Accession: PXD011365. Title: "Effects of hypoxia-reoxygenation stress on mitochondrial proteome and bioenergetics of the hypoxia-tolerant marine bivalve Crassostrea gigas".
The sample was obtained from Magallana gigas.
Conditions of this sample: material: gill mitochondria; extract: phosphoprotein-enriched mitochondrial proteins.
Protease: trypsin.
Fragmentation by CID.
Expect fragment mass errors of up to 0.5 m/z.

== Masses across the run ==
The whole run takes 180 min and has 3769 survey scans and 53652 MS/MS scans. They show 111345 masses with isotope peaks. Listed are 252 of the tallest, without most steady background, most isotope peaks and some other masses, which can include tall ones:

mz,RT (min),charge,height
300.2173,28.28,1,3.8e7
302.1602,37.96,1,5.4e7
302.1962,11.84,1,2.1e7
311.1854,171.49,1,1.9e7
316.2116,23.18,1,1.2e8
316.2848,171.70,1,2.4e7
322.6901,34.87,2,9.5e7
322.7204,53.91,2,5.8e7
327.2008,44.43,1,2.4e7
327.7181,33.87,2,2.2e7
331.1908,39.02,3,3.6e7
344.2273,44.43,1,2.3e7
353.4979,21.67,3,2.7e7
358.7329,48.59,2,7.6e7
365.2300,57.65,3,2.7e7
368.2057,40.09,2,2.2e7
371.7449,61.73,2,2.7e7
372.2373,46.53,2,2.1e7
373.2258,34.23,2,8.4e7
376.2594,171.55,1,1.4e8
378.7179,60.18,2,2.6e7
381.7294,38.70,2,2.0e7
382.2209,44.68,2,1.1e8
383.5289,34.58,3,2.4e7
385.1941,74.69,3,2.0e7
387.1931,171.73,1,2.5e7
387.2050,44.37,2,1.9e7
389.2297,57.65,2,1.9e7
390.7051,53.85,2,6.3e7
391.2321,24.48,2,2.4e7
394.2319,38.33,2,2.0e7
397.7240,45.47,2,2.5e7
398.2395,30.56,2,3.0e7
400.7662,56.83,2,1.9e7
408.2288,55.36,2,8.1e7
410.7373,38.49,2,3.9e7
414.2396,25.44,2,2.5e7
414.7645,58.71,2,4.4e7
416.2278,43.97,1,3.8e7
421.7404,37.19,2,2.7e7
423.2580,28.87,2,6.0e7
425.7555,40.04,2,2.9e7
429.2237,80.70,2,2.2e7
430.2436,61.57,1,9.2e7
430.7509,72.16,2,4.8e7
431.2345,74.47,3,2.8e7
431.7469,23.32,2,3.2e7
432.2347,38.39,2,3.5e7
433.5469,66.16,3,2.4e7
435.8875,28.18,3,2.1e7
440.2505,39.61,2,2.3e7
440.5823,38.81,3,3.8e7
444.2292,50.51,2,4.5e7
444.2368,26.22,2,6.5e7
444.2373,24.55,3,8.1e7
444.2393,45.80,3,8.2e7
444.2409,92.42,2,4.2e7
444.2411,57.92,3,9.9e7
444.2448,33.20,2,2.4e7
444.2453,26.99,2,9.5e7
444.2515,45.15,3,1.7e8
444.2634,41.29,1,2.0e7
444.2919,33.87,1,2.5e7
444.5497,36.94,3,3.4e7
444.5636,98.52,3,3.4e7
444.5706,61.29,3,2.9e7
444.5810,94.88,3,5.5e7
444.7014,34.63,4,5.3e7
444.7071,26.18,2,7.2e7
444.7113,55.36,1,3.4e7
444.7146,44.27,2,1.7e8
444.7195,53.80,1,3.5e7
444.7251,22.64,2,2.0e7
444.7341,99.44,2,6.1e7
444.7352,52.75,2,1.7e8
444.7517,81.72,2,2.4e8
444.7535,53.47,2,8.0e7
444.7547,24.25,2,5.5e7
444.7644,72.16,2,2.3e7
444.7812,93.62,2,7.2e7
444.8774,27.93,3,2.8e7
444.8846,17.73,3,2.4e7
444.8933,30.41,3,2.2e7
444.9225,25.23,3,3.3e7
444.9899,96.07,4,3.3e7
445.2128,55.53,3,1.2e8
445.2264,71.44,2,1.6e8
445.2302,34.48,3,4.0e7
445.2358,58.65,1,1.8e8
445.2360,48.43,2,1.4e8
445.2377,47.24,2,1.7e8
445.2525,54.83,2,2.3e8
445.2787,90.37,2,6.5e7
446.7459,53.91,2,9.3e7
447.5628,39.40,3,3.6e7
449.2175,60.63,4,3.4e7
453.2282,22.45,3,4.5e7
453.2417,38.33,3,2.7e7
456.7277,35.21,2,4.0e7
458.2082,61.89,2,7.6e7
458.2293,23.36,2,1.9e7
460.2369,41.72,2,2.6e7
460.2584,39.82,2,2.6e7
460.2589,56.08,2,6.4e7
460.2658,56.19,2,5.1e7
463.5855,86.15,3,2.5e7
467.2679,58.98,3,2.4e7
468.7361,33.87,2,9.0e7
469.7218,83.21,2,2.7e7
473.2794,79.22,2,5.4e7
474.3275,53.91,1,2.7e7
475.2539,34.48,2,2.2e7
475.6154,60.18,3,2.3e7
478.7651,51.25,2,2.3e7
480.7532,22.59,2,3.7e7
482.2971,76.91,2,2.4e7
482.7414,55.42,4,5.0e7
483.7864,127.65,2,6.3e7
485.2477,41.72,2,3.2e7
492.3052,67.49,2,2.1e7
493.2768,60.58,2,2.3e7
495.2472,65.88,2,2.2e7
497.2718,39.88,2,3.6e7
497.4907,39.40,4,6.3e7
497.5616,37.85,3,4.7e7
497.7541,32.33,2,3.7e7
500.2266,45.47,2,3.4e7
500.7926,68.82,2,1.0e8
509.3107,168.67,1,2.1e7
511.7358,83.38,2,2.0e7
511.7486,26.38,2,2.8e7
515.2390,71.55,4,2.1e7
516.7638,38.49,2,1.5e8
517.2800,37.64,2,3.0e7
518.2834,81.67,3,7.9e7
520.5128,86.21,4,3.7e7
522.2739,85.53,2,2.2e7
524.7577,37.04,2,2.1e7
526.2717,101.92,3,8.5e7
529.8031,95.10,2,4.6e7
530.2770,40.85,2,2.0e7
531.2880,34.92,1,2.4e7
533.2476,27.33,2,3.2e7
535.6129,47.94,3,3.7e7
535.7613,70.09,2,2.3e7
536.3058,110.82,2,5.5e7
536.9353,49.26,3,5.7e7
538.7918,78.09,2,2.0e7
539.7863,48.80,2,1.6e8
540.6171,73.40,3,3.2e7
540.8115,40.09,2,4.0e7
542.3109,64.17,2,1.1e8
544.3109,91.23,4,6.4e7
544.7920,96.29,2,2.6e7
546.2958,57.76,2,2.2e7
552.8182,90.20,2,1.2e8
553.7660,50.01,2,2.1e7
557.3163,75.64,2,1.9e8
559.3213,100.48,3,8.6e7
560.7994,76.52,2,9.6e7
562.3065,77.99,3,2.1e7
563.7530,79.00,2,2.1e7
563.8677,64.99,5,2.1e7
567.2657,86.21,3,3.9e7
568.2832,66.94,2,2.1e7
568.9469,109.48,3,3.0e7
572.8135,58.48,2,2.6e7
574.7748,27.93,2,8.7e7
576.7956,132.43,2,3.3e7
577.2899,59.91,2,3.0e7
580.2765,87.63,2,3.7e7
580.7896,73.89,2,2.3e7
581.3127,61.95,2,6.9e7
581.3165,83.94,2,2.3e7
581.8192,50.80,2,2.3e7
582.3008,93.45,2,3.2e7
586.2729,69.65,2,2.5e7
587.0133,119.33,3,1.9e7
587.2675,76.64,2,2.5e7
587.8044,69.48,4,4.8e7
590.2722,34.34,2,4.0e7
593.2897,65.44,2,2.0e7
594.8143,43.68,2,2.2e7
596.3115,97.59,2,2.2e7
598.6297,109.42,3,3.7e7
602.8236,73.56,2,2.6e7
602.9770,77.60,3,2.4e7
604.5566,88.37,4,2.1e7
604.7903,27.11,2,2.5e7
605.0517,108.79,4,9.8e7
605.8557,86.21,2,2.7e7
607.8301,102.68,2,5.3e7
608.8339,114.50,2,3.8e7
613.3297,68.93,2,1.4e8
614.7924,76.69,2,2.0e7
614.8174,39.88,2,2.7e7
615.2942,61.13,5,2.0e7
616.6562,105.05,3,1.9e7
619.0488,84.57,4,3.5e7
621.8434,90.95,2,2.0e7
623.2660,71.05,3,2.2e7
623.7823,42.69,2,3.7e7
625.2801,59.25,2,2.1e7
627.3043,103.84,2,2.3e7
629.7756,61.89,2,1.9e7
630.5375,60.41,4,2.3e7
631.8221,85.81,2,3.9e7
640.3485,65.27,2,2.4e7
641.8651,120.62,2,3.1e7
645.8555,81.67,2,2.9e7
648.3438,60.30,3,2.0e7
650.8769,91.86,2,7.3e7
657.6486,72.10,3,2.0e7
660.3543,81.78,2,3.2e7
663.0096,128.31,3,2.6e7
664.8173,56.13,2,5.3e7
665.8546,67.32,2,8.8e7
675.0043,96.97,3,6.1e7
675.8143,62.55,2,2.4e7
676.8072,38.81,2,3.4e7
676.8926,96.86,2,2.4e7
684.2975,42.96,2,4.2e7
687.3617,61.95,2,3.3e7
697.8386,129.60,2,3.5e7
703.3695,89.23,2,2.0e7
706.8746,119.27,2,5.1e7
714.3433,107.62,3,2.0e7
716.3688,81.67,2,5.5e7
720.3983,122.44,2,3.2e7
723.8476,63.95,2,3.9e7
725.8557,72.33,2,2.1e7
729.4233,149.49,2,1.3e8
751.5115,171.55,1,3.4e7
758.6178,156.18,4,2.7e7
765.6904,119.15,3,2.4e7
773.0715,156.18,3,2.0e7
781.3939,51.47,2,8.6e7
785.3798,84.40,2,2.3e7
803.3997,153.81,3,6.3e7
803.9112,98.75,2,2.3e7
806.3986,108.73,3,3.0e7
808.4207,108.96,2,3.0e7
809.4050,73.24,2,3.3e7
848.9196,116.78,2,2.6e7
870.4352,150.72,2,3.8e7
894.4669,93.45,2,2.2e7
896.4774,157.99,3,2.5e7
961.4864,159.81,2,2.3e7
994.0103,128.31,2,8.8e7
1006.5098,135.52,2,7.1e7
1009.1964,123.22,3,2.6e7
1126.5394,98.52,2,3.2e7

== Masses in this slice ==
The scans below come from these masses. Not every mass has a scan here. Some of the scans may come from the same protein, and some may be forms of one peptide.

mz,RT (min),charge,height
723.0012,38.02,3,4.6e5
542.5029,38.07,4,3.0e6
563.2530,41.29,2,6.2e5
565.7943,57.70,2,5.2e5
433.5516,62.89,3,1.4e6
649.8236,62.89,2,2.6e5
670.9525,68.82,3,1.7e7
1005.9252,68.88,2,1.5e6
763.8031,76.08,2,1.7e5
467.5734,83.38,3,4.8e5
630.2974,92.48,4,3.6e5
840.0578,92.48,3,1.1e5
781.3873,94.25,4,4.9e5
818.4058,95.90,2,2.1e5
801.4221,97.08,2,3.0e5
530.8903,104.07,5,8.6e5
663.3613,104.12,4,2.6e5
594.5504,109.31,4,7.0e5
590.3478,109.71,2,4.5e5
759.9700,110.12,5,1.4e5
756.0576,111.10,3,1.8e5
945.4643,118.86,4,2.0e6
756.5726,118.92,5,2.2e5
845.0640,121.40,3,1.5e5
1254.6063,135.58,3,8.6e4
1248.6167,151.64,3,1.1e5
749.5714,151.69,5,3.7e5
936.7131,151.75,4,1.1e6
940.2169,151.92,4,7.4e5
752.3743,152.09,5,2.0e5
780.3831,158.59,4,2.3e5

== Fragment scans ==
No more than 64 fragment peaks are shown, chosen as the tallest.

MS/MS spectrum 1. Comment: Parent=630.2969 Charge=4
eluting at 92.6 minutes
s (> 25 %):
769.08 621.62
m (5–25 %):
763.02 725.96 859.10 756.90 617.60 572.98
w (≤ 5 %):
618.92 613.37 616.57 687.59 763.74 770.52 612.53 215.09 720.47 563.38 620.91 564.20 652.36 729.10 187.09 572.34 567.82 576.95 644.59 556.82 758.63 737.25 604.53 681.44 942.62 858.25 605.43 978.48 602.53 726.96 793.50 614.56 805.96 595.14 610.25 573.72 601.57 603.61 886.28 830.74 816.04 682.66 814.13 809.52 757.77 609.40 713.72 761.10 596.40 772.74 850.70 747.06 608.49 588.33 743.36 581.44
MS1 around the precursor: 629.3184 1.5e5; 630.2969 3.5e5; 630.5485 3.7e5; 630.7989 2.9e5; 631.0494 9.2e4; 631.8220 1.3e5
Fragment annotation: {"a2": 187.09, "b2": 215.09, "y11^2+": 616.57, "y18^3+": 725.96, "y19-H2O^3+": 763.02, "y19^3+": 769.08}
Top candidate: DVEDEEDWIREKEPIASSTNR 98%
Source protein: Spectrin alpha chain (CGI_10025721, K1R401, Magallana gigas)

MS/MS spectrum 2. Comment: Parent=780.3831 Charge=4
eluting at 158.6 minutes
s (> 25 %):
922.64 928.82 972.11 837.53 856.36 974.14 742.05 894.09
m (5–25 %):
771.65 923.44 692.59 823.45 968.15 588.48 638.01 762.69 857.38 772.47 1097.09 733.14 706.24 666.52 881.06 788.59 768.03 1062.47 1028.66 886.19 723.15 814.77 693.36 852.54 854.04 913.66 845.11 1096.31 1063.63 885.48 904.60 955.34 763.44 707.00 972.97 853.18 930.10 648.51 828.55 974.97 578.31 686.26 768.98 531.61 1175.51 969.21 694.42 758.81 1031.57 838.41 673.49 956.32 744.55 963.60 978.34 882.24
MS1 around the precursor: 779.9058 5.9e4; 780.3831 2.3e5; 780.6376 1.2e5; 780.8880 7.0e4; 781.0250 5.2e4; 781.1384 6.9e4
Fragment annotation: {"b11^2+": 588.48, "b12^2+": 638.01, "b13^2+": 666.52, "b14^2+": 723.15, "b15^2+": 788.59, "y14^2+": 837.53, "b16-H2O^2+": 845.11, "b16^2+": 854.04, "y15^2+": 894.09, "b17^2+": 904.60, "y16^2+": 922.64, "y26^3+": 968.15, "y17^2+": 972.11, "y18^2+": 1028.66, "b10": 1062.47, "b11": 1175.51}
Top candidate: SELGGKFEDVIVGLMMTEAEYDASELKR picked at isotope +1 90%
Source protein: Annexin (A0A8W8MLT7, Magallana gigas)

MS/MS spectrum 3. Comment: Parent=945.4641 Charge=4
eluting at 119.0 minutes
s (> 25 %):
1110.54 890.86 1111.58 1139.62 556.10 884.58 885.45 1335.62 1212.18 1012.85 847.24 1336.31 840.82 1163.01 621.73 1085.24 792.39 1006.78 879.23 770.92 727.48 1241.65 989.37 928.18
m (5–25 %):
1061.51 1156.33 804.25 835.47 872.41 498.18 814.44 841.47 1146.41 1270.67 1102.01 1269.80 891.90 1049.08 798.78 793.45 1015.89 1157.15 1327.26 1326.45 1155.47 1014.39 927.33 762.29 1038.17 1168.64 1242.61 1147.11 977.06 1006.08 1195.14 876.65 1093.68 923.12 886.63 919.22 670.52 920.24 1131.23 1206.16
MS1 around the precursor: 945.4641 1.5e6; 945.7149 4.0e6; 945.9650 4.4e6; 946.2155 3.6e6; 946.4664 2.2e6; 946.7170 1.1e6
Fragment annotation: {"y11^2+": 556.10, "y6": 670.52, "y7": 727.48, "y8": 814.44, "y17^2+": 876.65, "b18^2+": 1014.39, "y11": 1110.54, "b21^2+": 1155.47, "y12": 1241.65, "y12 13C": 1242.61, "b23^2+": 1269.80, "b24^2+": 1335.62}
Top candidate: QMPVHYGSQDLHFVTISSPLATQMPQASGAAYAFK 90%
Source protein: 2-oxoisovalerate dehydrogenase subunit alpha (CGI_10024793, K1S4J4, Magallana gigas)

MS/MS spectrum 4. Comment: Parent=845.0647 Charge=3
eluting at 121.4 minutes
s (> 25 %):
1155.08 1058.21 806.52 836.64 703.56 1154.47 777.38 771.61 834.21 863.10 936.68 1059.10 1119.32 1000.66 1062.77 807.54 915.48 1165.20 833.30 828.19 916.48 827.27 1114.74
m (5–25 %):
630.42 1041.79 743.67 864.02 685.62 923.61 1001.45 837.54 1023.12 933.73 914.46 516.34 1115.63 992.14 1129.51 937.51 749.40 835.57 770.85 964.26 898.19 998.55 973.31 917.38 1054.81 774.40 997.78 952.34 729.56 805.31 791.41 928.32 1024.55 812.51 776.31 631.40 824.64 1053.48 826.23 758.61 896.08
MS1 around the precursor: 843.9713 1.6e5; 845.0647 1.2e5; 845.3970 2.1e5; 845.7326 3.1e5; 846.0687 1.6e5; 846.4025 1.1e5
Fragment annotation: {"y5": 516.34, "y12^2+": 685.62, "y13^2+": 749.40, "y20^3+": 777.38, "b7-H2O": 791.41, "y14^2+": 806.52, "y15^2+": 863.10, "y16^2+": 936.68, "y17^2+": 1000.66, "y18^2+": 1058.21, "y19^2+": 1114.74, "y20^2+": 1165.20}
Top candidate: GFTLDQFINQC[+71.0371]YGNTEDVGKGR 60%; else another sequence or form 40%
Source protein: 2-oxoisovalerate dehydrogenase subunit alpha (CGI_10024793, K1S4J4, Magallana gigas), if the peptide is right

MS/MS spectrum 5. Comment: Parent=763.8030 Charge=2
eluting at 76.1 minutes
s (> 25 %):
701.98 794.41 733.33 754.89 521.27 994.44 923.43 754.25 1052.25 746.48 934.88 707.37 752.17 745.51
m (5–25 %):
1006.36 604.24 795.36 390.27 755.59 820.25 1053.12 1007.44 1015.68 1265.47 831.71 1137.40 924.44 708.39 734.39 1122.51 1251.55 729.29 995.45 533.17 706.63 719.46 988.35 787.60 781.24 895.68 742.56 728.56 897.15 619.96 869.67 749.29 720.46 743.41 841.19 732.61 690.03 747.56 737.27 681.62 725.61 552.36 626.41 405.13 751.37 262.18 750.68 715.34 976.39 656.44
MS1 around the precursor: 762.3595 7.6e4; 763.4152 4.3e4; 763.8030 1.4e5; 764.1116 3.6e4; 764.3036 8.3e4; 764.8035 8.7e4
Fragment annotation: {"y2": 262.18, "y3": 390.27, "b3": 405.13, "y4": 521.27, "b4": 533.17, "b5": 604.24, "y10^2+": 626.41, "y5": 707.37, "y5 13C": 708.39, "b6-H2O": 715.34, "b6": 733.33, "b6 13C": 734.39, "p-H2O^2+": 754.89, "y6": 794.41, "y6 13C": 795.36, "b7": 820.25, "y7": 923.43, "y7 13C": 924.44, "b8-H2O": 988.35, "y8": 994.44, "y8 13C": 995.45, "b8": 1006.36, "b8 13C": 1007.44, "y9": 1122.51, "b9": 1137.40, "y10": 1251.55, "b10": 1265.47}
Top candidate: DC[+57.0215]EQAESWMQSR 99%
Source protein: Spectrin alpha chain (CGI_10025721, K1R401, Magallana gigas)

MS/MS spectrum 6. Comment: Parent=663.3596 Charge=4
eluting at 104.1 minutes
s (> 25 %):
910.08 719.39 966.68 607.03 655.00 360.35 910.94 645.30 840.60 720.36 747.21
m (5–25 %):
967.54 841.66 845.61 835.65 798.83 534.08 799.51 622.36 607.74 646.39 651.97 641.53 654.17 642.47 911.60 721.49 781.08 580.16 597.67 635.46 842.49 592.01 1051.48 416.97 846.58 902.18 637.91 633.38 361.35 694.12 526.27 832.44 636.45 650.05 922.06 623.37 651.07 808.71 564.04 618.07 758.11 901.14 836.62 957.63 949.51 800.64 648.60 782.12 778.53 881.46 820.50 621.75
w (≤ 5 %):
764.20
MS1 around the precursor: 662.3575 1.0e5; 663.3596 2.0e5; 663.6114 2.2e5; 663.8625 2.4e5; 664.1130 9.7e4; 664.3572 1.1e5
Fragment annotation: {"y6^2+": 360.35, "b15^3+": 607.03, "y5": 622.36, "y5 13C": 623.37, "b11^2+": 650.05, "y6": 719.39, "y6 13C": 720.36, "b13^2+": 781.08, "y13^2+ or y20^3+": 798.83, "y7": 832.44, "b21^3+ or y21-H2O^3+": 835.65, "b14^2+": 845.61, "b15^2+": 910.08, "b16^2+": 966.68}
Top candidate: KKPNPTELFKDVYEEIPPHLQK 90%
Source protein: 2-oxoisovalerate dehydrogenase subunit alpha (CGI_10024793, K1S4J4, Magallana gigas)

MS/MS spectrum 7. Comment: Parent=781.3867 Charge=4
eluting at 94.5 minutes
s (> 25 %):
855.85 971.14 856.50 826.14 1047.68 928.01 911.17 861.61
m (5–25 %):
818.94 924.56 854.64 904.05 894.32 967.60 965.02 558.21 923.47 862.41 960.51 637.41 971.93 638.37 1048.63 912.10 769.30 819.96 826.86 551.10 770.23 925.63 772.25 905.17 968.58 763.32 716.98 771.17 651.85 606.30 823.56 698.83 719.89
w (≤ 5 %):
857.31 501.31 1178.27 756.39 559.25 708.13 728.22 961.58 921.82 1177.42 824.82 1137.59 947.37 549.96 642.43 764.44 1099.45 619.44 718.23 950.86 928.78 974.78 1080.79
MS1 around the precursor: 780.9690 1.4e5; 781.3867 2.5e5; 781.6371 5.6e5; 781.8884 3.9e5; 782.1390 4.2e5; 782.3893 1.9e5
Fragment annotation: {"y14^3+": 551.10, "b5": 558.21, "b5 13C": 559.25, "b6-H2O": 637.41, "y5": 642.43, "b7": 769.30, "y14^2+": 826.14, "y22^3+": 855.85, "y15^2+": 861.61, "y23^3+": 894.32, "y16^2+": 911.17, "y24^3+": 928.01, "y17^2+": 967.60, "y25^3+": 971.14, "y18^2+": 1047.68}
Top candidate: VIETDPNPYC[+57.0215]IVAPDTVIHC[+57.0215]EGE[+14.0157]PVKR 45%; else VIETDPNPYC[+57.0215]IVAPDTVIHC[+57.0215]E[+14.0157]GEPVKR 15%; else VIETDPNPYC[+57.0215]IVAPDTVIHC[+57.0215]EGEPVK[+14.0157]R 10%; else another sequence or form 30%
Source protein: vesicle-fusing ATPase (CGI_10015152, K1PVA1, Magallana gigas), if the peptide is right

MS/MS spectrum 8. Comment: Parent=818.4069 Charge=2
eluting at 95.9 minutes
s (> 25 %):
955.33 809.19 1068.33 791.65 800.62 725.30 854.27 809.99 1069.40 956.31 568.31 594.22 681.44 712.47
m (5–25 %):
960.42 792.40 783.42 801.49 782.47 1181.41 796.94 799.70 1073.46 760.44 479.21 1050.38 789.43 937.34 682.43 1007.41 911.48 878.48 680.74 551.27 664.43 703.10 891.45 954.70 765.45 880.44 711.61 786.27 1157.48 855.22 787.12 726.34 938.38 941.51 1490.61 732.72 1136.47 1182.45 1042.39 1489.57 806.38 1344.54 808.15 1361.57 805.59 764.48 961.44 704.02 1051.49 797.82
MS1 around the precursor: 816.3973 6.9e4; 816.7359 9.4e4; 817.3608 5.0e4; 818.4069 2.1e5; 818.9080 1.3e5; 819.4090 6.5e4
Fragment annotation: {"y5": 479.21, "b5-NH3": 551.27, "b5": 568.31, "y6": 594.22, "b6-NH3": 664.43, "b6": 681.44, "b6 13C": 682.43, "y13^2+": 712.47, "y7": 725.30, "y7 13C": 726.34, "b7-H2O": 764.48, "b7-NH3": 765.45, "b7": 782.47, "p-H2O^2+": 809.19, "y8": 854.27, "y8 13C": 855.22, "b8": 911.48, "y9-H2O": 937.34, "y9-H2O 13C": 938.38, "y9": 955.33, "y9 13C": 956.31, "b9": 1042.39, "y10": 1068.33, "y10 13C": 1069.40, "b10": 1157.48, "y11": 1181.41, "y11 13C": 1182.45, "b12-NH3": 1344.54, "b12": 1361.57, "b14": 1489.57, "b14 13C": 1490.61}
Top candidate: VINQLLTEMDGM[+15.9949]GAK 99%
Source protein: vesicle-fusing ATPase (CGI_10015152, K1PVA1, Magallana gigas)

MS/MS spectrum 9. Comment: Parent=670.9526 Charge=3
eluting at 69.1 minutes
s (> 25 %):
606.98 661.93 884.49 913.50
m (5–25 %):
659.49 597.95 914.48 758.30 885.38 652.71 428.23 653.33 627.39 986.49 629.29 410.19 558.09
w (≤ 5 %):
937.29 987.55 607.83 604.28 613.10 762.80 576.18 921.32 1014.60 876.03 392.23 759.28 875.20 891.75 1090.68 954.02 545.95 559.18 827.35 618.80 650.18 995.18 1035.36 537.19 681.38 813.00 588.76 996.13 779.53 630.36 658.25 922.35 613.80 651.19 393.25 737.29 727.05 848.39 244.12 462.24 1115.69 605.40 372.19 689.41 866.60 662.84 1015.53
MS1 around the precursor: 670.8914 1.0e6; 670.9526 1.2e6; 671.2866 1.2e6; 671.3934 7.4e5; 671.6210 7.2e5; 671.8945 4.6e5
Fragment annotation: {"b2": 244.12, "y3": 372.19, "y4": 558.09, "b10^2+": 627.39, "y5": 629.29, "y5 13C": 630.36, "b5": 650.18, "y11^2+": 681.38, "y6": 758.30, "y6 13C": 759.28, "y12^2+": 762.80, "b7": 848.39, "y14^2+": 884.49, "y7": 921.32, "y7 13C": 922.35, "y8": 1035.36}
Top candidate: NEDKYPTQNYEAWSEH 99%
Source protein: 2-oxoisovalerate dehydrogenase subunit alpha (CGI_10024793, K1S4J4, Magallana gigas)

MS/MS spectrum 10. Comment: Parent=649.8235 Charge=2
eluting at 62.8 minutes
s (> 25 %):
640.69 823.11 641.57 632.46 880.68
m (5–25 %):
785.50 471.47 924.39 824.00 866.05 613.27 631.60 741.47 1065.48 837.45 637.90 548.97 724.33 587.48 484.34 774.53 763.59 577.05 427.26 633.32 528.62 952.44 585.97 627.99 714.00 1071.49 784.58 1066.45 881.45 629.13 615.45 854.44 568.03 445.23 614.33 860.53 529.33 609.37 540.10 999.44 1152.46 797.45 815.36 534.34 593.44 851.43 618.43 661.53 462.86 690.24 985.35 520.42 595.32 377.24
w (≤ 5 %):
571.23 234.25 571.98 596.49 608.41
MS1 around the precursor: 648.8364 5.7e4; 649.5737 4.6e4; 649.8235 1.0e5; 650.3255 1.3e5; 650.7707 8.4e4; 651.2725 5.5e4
Fragment annotation: {"y2": 234.25, "b4-H2O": 427.26, "b4": 445.23, "y8^2+": 471.47, "y4": 484.34, "b5-H2O": 540.10, "b10^2+": 577.05, "y5-H2O": 595.32, "y5": 613.27, "y5 13C": 614.33, "p-H2O^2+": 640.69, "y6-NH3": 724.33, "y6": 741.47, "b7-H2O": 797.45, "b7": 815.36, "y7-NH3": 837.45, "y7": 854.44, "a8 or y8-NH3": 924.39, "b8": 952.44, "b9": 1065.48, "b9 13C": 1066.45, "b10": 1152.46}
Top candidate: [-17.0265]-QMDSLKEHLSK 99%
Source protein: 2-oxoisovalerate dehydrogenase subunit alpha (CGI_10024793, K1S4J4, Magallana gigas)

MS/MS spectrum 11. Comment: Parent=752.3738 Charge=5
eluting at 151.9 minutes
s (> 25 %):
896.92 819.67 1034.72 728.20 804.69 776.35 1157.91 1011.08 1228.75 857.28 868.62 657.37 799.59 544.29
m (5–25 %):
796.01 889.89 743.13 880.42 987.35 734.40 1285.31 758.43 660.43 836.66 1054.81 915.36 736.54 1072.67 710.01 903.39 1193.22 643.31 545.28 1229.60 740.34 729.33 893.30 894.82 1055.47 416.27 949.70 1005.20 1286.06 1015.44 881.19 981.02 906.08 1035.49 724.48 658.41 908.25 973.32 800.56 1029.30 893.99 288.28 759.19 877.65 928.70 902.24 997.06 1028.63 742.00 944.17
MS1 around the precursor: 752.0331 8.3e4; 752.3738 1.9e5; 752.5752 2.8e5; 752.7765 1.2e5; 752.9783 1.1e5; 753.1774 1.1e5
Fragment annotation: none
Top candidate: unassigned

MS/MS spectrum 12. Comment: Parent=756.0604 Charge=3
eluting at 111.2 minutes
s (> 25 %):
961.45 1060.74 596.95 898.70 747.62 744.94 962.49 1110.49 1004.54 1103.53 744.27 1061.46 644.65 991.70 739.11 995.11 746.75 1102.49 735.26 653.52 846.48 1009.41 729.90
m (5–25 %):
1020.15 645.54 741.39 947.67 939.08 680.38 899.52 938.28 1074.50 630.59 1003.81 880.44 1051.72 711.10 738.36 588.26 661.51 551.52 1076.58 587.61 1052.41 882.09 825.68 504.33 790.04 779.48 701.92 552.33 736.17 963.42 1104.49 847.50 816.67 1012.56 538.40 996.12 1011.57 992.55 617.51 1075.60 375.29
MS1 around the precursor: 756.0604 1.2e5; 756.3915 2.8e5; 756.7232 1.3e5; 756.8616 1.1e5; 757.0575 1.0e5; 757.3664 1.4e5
Fragment annotation: none
Top candidate: no confident match

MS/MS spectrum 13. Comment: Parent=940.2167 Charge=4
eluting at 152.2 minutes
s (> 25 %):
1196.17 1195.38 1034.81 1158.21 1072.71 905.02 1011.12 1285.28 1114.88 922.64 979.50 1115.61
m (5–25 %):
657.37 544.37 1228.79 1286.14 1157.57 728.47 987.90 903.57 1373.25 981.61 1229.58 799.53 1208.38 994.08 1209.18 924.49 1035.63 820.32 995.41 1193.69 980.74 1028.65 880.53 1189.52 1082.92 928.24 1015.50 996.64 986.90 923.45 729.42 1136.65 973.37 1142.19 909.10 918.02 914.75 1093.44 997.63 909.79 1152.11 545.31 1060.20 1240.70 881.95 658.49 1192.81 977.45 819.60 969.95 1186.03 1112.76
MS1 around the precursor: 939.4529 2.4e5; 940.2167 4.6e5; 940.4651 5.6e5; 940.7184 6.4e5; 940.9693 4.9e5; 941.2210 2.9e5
Fragment annotation: {"y4": 544.37, "y4 13C": 545.31, "y5": 657.37, "y5 13C": 658.49, "y6": 728.47, "y6 13C": 729.42, "y7": 799.53, "b24^3+": 819.60, "b18^2+": 979.50, "b29^3+": 1011.12, "y9": 1015.50, "b30^3+ or b20-H2O^2+": 1034.81, "b32^3+": 1114.88, "y33-H2O^3+": 1186.03, "b34^3+": 1195.38, "b24^2+": 1228.79, "b25^2+": 1285.28}
Top candidate: LADDVDLEQVAQETHGHVGADLAALC[+71.0371]SEAALQQIR 40%; else another sequence or form 60%
Source protein: vesicle-fusing ATPase (CGI_10015152, K1PVA1, Magallana gigas), if the peptide is right

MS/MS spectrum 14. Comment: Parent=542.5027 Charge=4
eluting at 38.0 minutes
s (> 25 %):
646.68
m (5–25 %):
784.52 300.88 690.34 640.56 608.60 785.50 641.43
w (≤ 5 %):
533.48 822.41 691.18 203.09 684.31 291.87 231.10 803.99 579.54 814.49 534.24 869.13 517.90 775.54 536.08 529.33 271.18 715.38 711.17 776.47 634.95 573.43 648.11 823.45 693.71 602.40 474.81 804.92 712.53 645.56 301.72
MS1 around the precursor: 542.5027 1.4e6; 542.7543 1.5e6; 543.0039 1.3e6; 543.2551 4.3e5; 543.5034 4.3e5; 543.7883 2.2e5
Fragment annotation: {"a2": 203.09, "b2": 231.10, "y5^2+": 300.88, "y15^3+": 579.54, "y16^3+": 608.60, "y17-H2O^3+": 640.56, "y17^3+": 646.68, "y18^3+": 690.34, "b14^2+": 784.52, "y14^2+": 803.99}
Top candidate: VMNSEGEMTEKSEDPKIDK 99%
Source protein: 2-oxoisovalerate dehydrogenase subunit alpha (CGI_10024793, K1S4J4, Magallana gigas)

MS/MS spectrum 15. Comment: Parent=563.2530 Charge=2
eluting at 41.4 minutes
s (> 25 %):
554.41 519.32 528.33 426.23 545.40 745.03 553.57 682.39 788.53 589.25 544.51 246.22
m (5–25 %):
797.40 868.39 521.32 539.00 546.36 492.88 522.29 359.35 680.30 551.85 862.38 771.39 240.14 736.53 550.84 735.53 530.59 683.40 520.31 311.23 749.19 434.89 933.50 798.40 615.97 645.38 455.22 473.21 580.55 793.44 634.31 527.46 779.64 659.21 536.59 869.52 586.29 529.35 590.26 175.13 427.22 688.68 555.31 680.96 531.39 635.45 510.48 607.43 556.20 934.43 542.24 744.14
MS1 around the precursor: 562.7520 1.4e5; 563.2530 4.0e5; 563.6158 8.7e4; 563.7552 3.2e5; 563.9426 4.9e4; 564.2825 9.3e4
Fragment annotation: {"y1": 175.13, "b2-H2O": 240.14, "y2": 246.22, "b3-H2O": 311.23, "y3": 359.35, "b4-H2O": 426.23, "y7^2+": 434.89, "y4": 519.32, "y4 13C": 520.31, "p-H2O^2+": 554.41, "b5-H2O": 589.25, "b5": 607.43, "y5": 682.39, "y5 13C": 683.40, "y6": 797.40, "y6 13C": 798.40, "b7-H2O": 862.38, "y7": 868.39, "y7 13C": 869.52, "b8-H2O": 933.50}
Top candidate: EQADYC[+57.0215]IAR 99%
Source protein: Spectrin alpha chain (CGI_10025721, K1R401, Magallana gigas)

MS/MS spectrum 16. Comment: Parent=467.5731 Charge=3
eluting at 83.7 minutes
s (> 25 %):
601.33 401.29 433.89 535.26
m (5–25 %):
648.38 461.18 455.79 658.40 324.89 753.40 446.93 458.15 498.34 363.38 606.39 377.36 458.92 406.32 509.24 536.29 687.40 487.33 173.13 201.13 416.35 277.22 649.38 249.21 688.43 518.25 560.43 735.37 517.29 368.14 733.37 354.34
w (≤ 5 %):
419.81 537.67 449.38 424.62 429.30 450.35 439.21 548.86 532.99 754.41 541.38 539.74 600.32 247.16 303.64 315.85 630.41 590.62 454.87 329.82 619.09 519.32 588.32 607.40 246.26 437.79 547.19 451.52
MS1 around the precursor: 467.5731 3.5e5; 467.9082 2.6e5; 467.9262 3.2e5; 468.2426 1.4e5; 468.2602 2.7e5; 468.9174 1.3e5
Fragment annotation: {"y2-NH3": 201.13, "y6^2+": 324.89, "b6^2+": 377.36, "y4": 406.32, "b7^2+": 433.89, "y8^2+": 446.93, "b8^2+": 498.34, "b4": 509.24, "y5-H2O": 517.29, "y5-NH3": 518.25, "y5": 535.26, "y5 13C": 536.29, "b9^2+": 548.86, "b5-H2O": 588.32, "b5": 606.39, "b5 13C": 607.40, "y6": 648.38, "y6 13C": 649.38, "b6-H2O": 735.37, "b6": 753.40, "b6 13C": 754.41}
Top candidate: EHEIPFLETSAK 99%
Source protein: Ras-related protein Rab-10 (CGI_10021264, K1R4S7, Magallana gigas)

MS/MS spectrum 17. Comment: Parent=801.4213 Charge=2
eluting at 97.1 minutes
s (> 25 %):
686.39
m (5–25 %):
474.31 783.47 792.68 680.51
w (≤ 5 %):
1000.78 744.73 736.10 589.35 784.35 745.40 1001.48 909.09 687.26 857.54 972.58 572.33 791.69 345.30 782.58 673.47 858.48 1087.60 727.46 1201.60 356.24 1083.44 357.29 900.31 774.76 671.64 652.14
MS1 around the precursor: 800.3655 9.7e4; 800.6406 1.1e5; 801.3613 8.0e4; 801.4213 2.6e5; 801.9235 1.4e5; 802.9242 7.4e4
Fragment annotation: {"y6": 673.47, "y13^2+": 680.51, "y14-H2O^2+": 736.10, "p-H2O^2+": 792.68, "y8": 857.54, "y9": 972.58}
Top candidate: [+42.0106]-AEGTNDDLATAILKK 99%
Source protein: vesicle-fusing ATPase (CGI_10015152, K1PVA1, Magallana gigas)

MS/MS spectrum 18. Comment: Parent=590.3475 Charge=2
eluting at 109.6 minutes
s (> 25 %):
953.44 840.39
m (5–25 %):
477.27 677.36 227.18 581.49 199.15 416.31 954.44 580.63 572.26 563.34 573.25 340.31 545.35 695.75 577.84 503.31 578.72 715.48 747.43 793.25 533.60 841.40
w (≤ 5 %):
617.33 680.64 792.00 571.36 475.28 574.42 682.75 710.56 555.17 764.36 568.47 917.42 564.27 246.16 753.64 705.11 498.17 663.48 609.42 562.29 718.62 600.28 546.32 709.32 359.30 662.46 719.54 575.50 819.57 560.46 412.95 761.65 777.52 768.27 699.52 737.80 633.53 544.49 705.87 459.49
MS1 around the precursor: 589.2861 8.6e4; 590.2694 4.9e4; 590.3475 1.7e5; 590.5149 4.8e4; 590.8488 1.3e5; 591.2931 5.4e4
Fragment annotation: {"a2": 199.15, "b2": 227.18, "y2": 246.16, "b3": 340.31, "y3": 359.30, "y4": 416.31, "a4": 475.28, "y8^2+": 477.27, "b4": 503.31, "y5-H2O": 545.35, "y5": 563.34, "y5 13C": 564.27, "p-H2O^2+": 581.49, "b5-NH3": 600.28, "b5": 617.33, "y6": 677.36, "b6-NH3": 747.43, "b6": 764.36, "y7": 840.39, "y7 13C": 841.40, "b8-NH3": 917.42, "y8": 953.44, "y8 13C": 954.44}
Top candidate: IILYNFGLAR 99%
Source protein: Methyltransferase FkbM domain-containing protein (CGI_10006333, K1PVI5, Magallana gigas)

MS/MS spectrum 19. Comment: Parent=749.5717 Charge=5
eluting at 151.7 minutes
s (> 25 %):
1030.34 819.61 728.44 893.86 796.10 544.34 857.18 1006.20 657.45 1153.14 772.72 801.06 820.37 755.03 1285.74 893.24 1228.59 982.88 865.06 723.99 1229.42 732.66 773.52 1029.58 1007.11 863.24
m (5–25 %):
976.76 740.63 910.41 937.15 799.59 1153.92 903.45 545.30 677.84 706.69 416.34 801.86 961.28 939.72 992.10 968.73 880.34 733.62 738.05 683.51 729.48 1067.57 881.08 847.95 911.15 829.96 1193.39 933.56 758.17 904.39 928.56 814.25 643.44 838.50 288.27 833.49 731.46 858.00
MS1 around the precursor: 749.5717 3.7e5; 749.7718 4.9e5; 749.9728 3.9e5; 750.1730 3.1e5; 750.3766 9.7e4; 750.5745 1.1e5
Fragment annotation: {"y2": 288.27, "y3": 416.34, "y4": 544.34, "y4 13C": 545.30, "y5": 657.45, "y6": 728.44, "y6 13C": 729.48, "b23^3+": 796.10, "y7": 799.59, "b24^3+": 819.61, "y15^2+": 829.96, "b25^3+": 857.18, "y17^2+": 893.86, "y8": 928.56, "b27^3+": 939.72, "b29^3+": 1006.20, "b33^3+": 1153.14, "b23^2+": 1193.39, "b24^2+": 1228.59}
Top candidate: LADDVDLEQVAQETHGHVGADLAALC[+57.0215]SEAALQQIR 90%
Source protein: vesicle-fusing ATPase (CGI_10015152, K1PVA1, Magallana gigas)

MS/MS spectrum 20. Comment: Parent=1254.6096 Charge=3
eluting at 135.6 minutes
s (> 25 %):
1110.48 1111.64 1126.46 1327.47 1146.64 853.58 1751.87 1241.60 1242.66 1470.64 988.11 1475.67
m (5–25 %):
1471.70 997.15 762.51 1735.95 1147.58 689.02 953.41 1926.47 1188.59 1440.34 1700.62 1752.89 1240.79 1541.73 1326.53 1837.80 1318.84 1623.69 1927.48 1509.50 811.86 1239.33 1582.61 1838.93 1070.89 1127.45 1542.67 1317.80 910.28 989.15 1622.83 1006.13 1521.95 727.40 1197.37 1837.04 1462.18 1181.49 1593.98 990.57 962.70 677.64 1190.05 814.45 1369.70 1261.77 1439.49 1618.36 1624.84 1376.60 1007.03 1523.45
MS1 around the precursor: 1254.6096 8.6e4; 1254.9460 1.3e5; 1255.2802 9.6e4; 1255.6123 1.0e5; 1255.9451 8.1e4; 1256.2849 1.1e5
Compared with scan 3, the neutral mass is about 17.02 Da lighter. The peaks in common include that scan's y7, y8, y11 and y12. Shifted by that mass, divided by the ion's charge: scan 3's b18^2+ to 1006.13, b21^2+ to 1146.64.
Fragment annotation: {"b12^2+": 689.02, "y7": 727.40, "b13^2+": 762.51, "b14^2+": 811.86, "y8": 814.45, "b17-H2O^2+": 953.41, "b17^2+": 962.70, "b18-H2O^2+": 997.15, "b18^2+": 1006.13, "y21^2+": 1070.89, "y11": 1110.48, "y11 13C": 1111.64, "b10": 1126.46, "b10 13C": 1127.45, "b21^2+": 1146.64, "b22^2+": 1197.37, "y12": 1241.60, "y12 13C": 1242.66, "b24-H2O^2+": 1317.80, "y25^2+": 1318.84, "b24^2+": 1326.53, "y13": 1369.70, "b12": 1376.60, "b26^2+": 1439.49, "y27^2+": 1440.34, "y14": 1470.64, "y14 13C": 1471.70, "y15": 1541.73, "y15 13C": 1542.67, "y30^2+": 1593.98, "b14": 1622.83, "b14 13C": 1623.69, "y17": 1751.87, "y17 13C": 1752.89}
Top candidate: [-17.0265]-QMPVHYGSQDLHFVTISSPLATQMPQASGAAYAFK 99%
Source protein: 2-oxoisovalerate dehydrogenase subunit alpha (CGI_10024793, K1S4J4, Magallana gigas)

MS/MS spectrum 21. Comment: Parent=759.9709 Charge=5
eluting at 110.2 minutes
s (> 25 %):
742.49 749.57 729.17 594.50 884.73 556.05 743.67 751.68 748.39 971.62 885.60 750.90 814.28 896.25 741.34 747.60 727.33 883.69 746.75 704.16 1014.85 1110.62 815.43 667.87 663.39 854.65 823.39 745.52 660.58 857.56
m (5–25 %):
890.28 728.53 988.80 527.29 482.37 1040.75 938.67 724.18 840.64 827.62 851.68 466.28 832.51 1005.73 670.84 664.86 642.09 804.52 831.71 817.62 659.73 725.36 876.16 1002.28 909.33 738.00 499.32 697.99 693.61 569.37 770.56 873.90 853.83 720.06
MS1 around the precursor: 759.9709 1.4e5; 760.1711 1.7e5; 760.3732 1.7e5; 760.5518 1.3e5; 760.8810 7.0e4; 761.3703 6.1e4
Fragment annotation: {"y11^2+": 556.05, "y7": 727.33, "y8": 814.28, "y17^2+": 884.73, "y19^2+": 971.62, "y11": 1110.62}
Top candidate: QMPVHYGSQDLHFVTISSPLATQM[+15.9949]PQASGAAYAFK picked at isotope +1 65%; else Q[+0.9840]MPVHYGSQDLHFVTISSPLATQM[+15.9949]PQASGAAYAFK 15%; else QMPVHYGSQ[+0.9840]DLHFVTISSPLATQM[+15.9949]PQASGAAYAFK 5%; else another sequence or form 15%
Source protein: 2-oxoisovalerate dehydrogenase subunit alpha (CGI_10024793, K1S4J4, Magallana gigas)

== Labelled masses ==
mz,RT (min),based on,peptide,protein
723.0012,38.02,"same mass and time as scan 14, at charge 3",VMNSEGEMTEKSEDPKIDK,2-oxoisovalerate dehydrogenase subunit alpha (K1S4J4)
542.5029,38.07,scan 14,VMNSEGEMTEKSEDPKIDK,2-oxoisovalerate dehydrogenase subunit alpha (K1S4J4)
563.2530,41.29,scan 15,EQADYC[+57.0215]IAR,Spectrin alpha chain (K1R401)
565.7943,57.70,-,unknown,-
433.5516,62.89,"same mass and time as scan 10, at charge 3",[-17.0265]-QMDSLKEHLSK,2-oxoisovalerate dehydrogenase subunit alpha (K1S4J4)
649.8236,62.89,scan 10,[-17.0265]-QMDSLKEHLSK,2-oxoisovalerate dehydrogenase subunit alpha (K1S4J4)
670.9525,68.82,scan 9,NEDKYPTQNYEAWSEH,2-oxoisovalerate dehydrogenase subunit alpha (K1S4J4)
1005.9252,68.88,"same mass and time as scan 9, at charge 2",NEDKYPTQNYEAWSEH,2-oxoisovalerate dehydrogenase subunit alpha (K1S4J4)
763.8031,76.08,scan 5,DC[+57.0215]EQAESWMQSR,Spectrin alpha chain (K1R401)
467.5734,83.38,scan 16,EHEIPFLETSAK,Ras-related protein Rab-10 (K1R4S7)
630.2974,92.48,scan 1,DVEDEEDWIREKEPIASSTNR,Spectrin alpha chain (K1R401)
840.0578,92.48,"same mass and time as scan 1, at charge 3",DVEDEEDWIREKEPIASSTNR,Spectrin alpha chain (K1R401)
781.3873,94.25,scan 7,VIETDPNPYC[+57.0215]IVAPDTVIHC[+57.0215]EGE[+14.0157]PVKR (only a guess),"vesicle-fusing ATPase (K1PVA1), if the peptide is right"
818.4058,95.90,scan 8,VINQLLTEMDGM[+15.9949]GAK,vesicle-fusing ATPase (K1PVA1)
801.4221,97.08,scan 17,[+42.0106]-AEGTNDDLATAILKK,vesicle-fusing ATPase (K1PVA1)
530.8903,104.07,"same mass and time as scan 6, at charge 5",KKPNPTELFKDVYEEIPPHLQK,2-oxoisovalerate dehydrogenase subunit alpha (K1S4J4)
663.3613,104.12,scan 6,KKPNPTELFKDVYEEIPPHLQK,2-oxoisovalerate dehydrogenase subunit alpha (K1S4J4)
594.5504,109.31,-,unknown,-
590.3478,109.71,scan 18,IILYNFGLAR,Methyltransferase FkbM domain-containing protein (K1PVI5)
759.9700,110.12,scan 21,QMPVHYGSQDLHFVTISSPLATQM[+15.9949]PQASGAAYAFK picked at isotope +1 (modification uncertain),2-oxoisovalerate dehydrogenase subunit alpha (K1S4J4)
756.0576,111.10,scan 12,unknown,-
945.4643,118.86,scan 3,QMPVHYGSQDLHFVTISSPLATQMPQASGAAYAFK,2-oxoisovalerate dehydrogenase subunit alpha (K1S4J4)
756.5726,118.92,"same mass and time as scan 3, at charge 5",QMPVHYGSQDLHFVTISSPLATQMPQASGAAYAFK,2-oxoisovalerate dehydrogenase subunit alpha (K1S4J4)
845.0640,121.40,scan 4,GFTLDQFINQC[+71.0371]YGNTEDVGKGR (uncertain),"2-oxoisovalerate dehydrogenase subunit alpha (K1S4J4), if the peptide is right"
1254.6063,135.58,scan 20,[-17.0265]-QMPVHYGSQDLHFVTISSPLATQMPQASGAAYAFK,2-oxoisovalerate dehydrogenase subunit alpha (K1S4J4)
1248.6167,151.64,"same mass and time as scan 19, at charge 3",LADDVDLEQVAQETHGHVGADLAALC[+57.0215]SEAALQQIR,vesicle-fusing ATPase (K1PVA1)
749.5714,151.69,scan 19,LADDVDLEQVAQETHGHVGADLAALC[+57.0215]SEAALQQIR,vesicle-fusing ATPase (K1PVA1)
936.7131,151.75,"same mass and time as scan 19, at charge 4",LADDVDLEQVAQETHGHVGADLAALC[+57.0215]SEAALQQIR,vesicle-fusing ATPase (K1PVA1)
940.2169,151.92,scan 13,LADDVDLEQVAQETHGHVGADLAALC[+71.0371]SEAALQQIR (only a guess),"vesicle-fusing ATPase (K1PVA1), if the peptide is right"
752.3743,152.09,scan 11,unknown,-
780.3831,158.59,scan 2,SELGGKFEDVIVGLMMTEAEYDASELKR picked at isotope +1,Annexin (A0A8W8MLT7)

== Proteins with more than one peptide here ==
- Scans 1, 5 and 15: 3 peptides of Spectrin alpha chain (CGI_10025721, K1R401, Magallana gigas). These scans cover residues 805-825, 1464-1475 and 2439-2447 of its 2475 residues.
- Scans 3, 6, 9, 10, 14, 20 and 21: 5 peptides of 2-oxoisovalerate dehydrogenase subunit alpha (CGI_10024793, K1S4J4, Magallana gigas). These scans cover residues 68-86, 177-211 and 387-435 of its 435 residues. Scan 4 may belong here too.
- Scans 8, 17 and 19: 3 peptides of vesicle-fusing ATPase (CGI_10015152, K1PVA1, Magallana gigas). These scans cover residues 2-16, 387-421 and 597-611 of its 799 residues. Scans 7 and 13 may belong here too.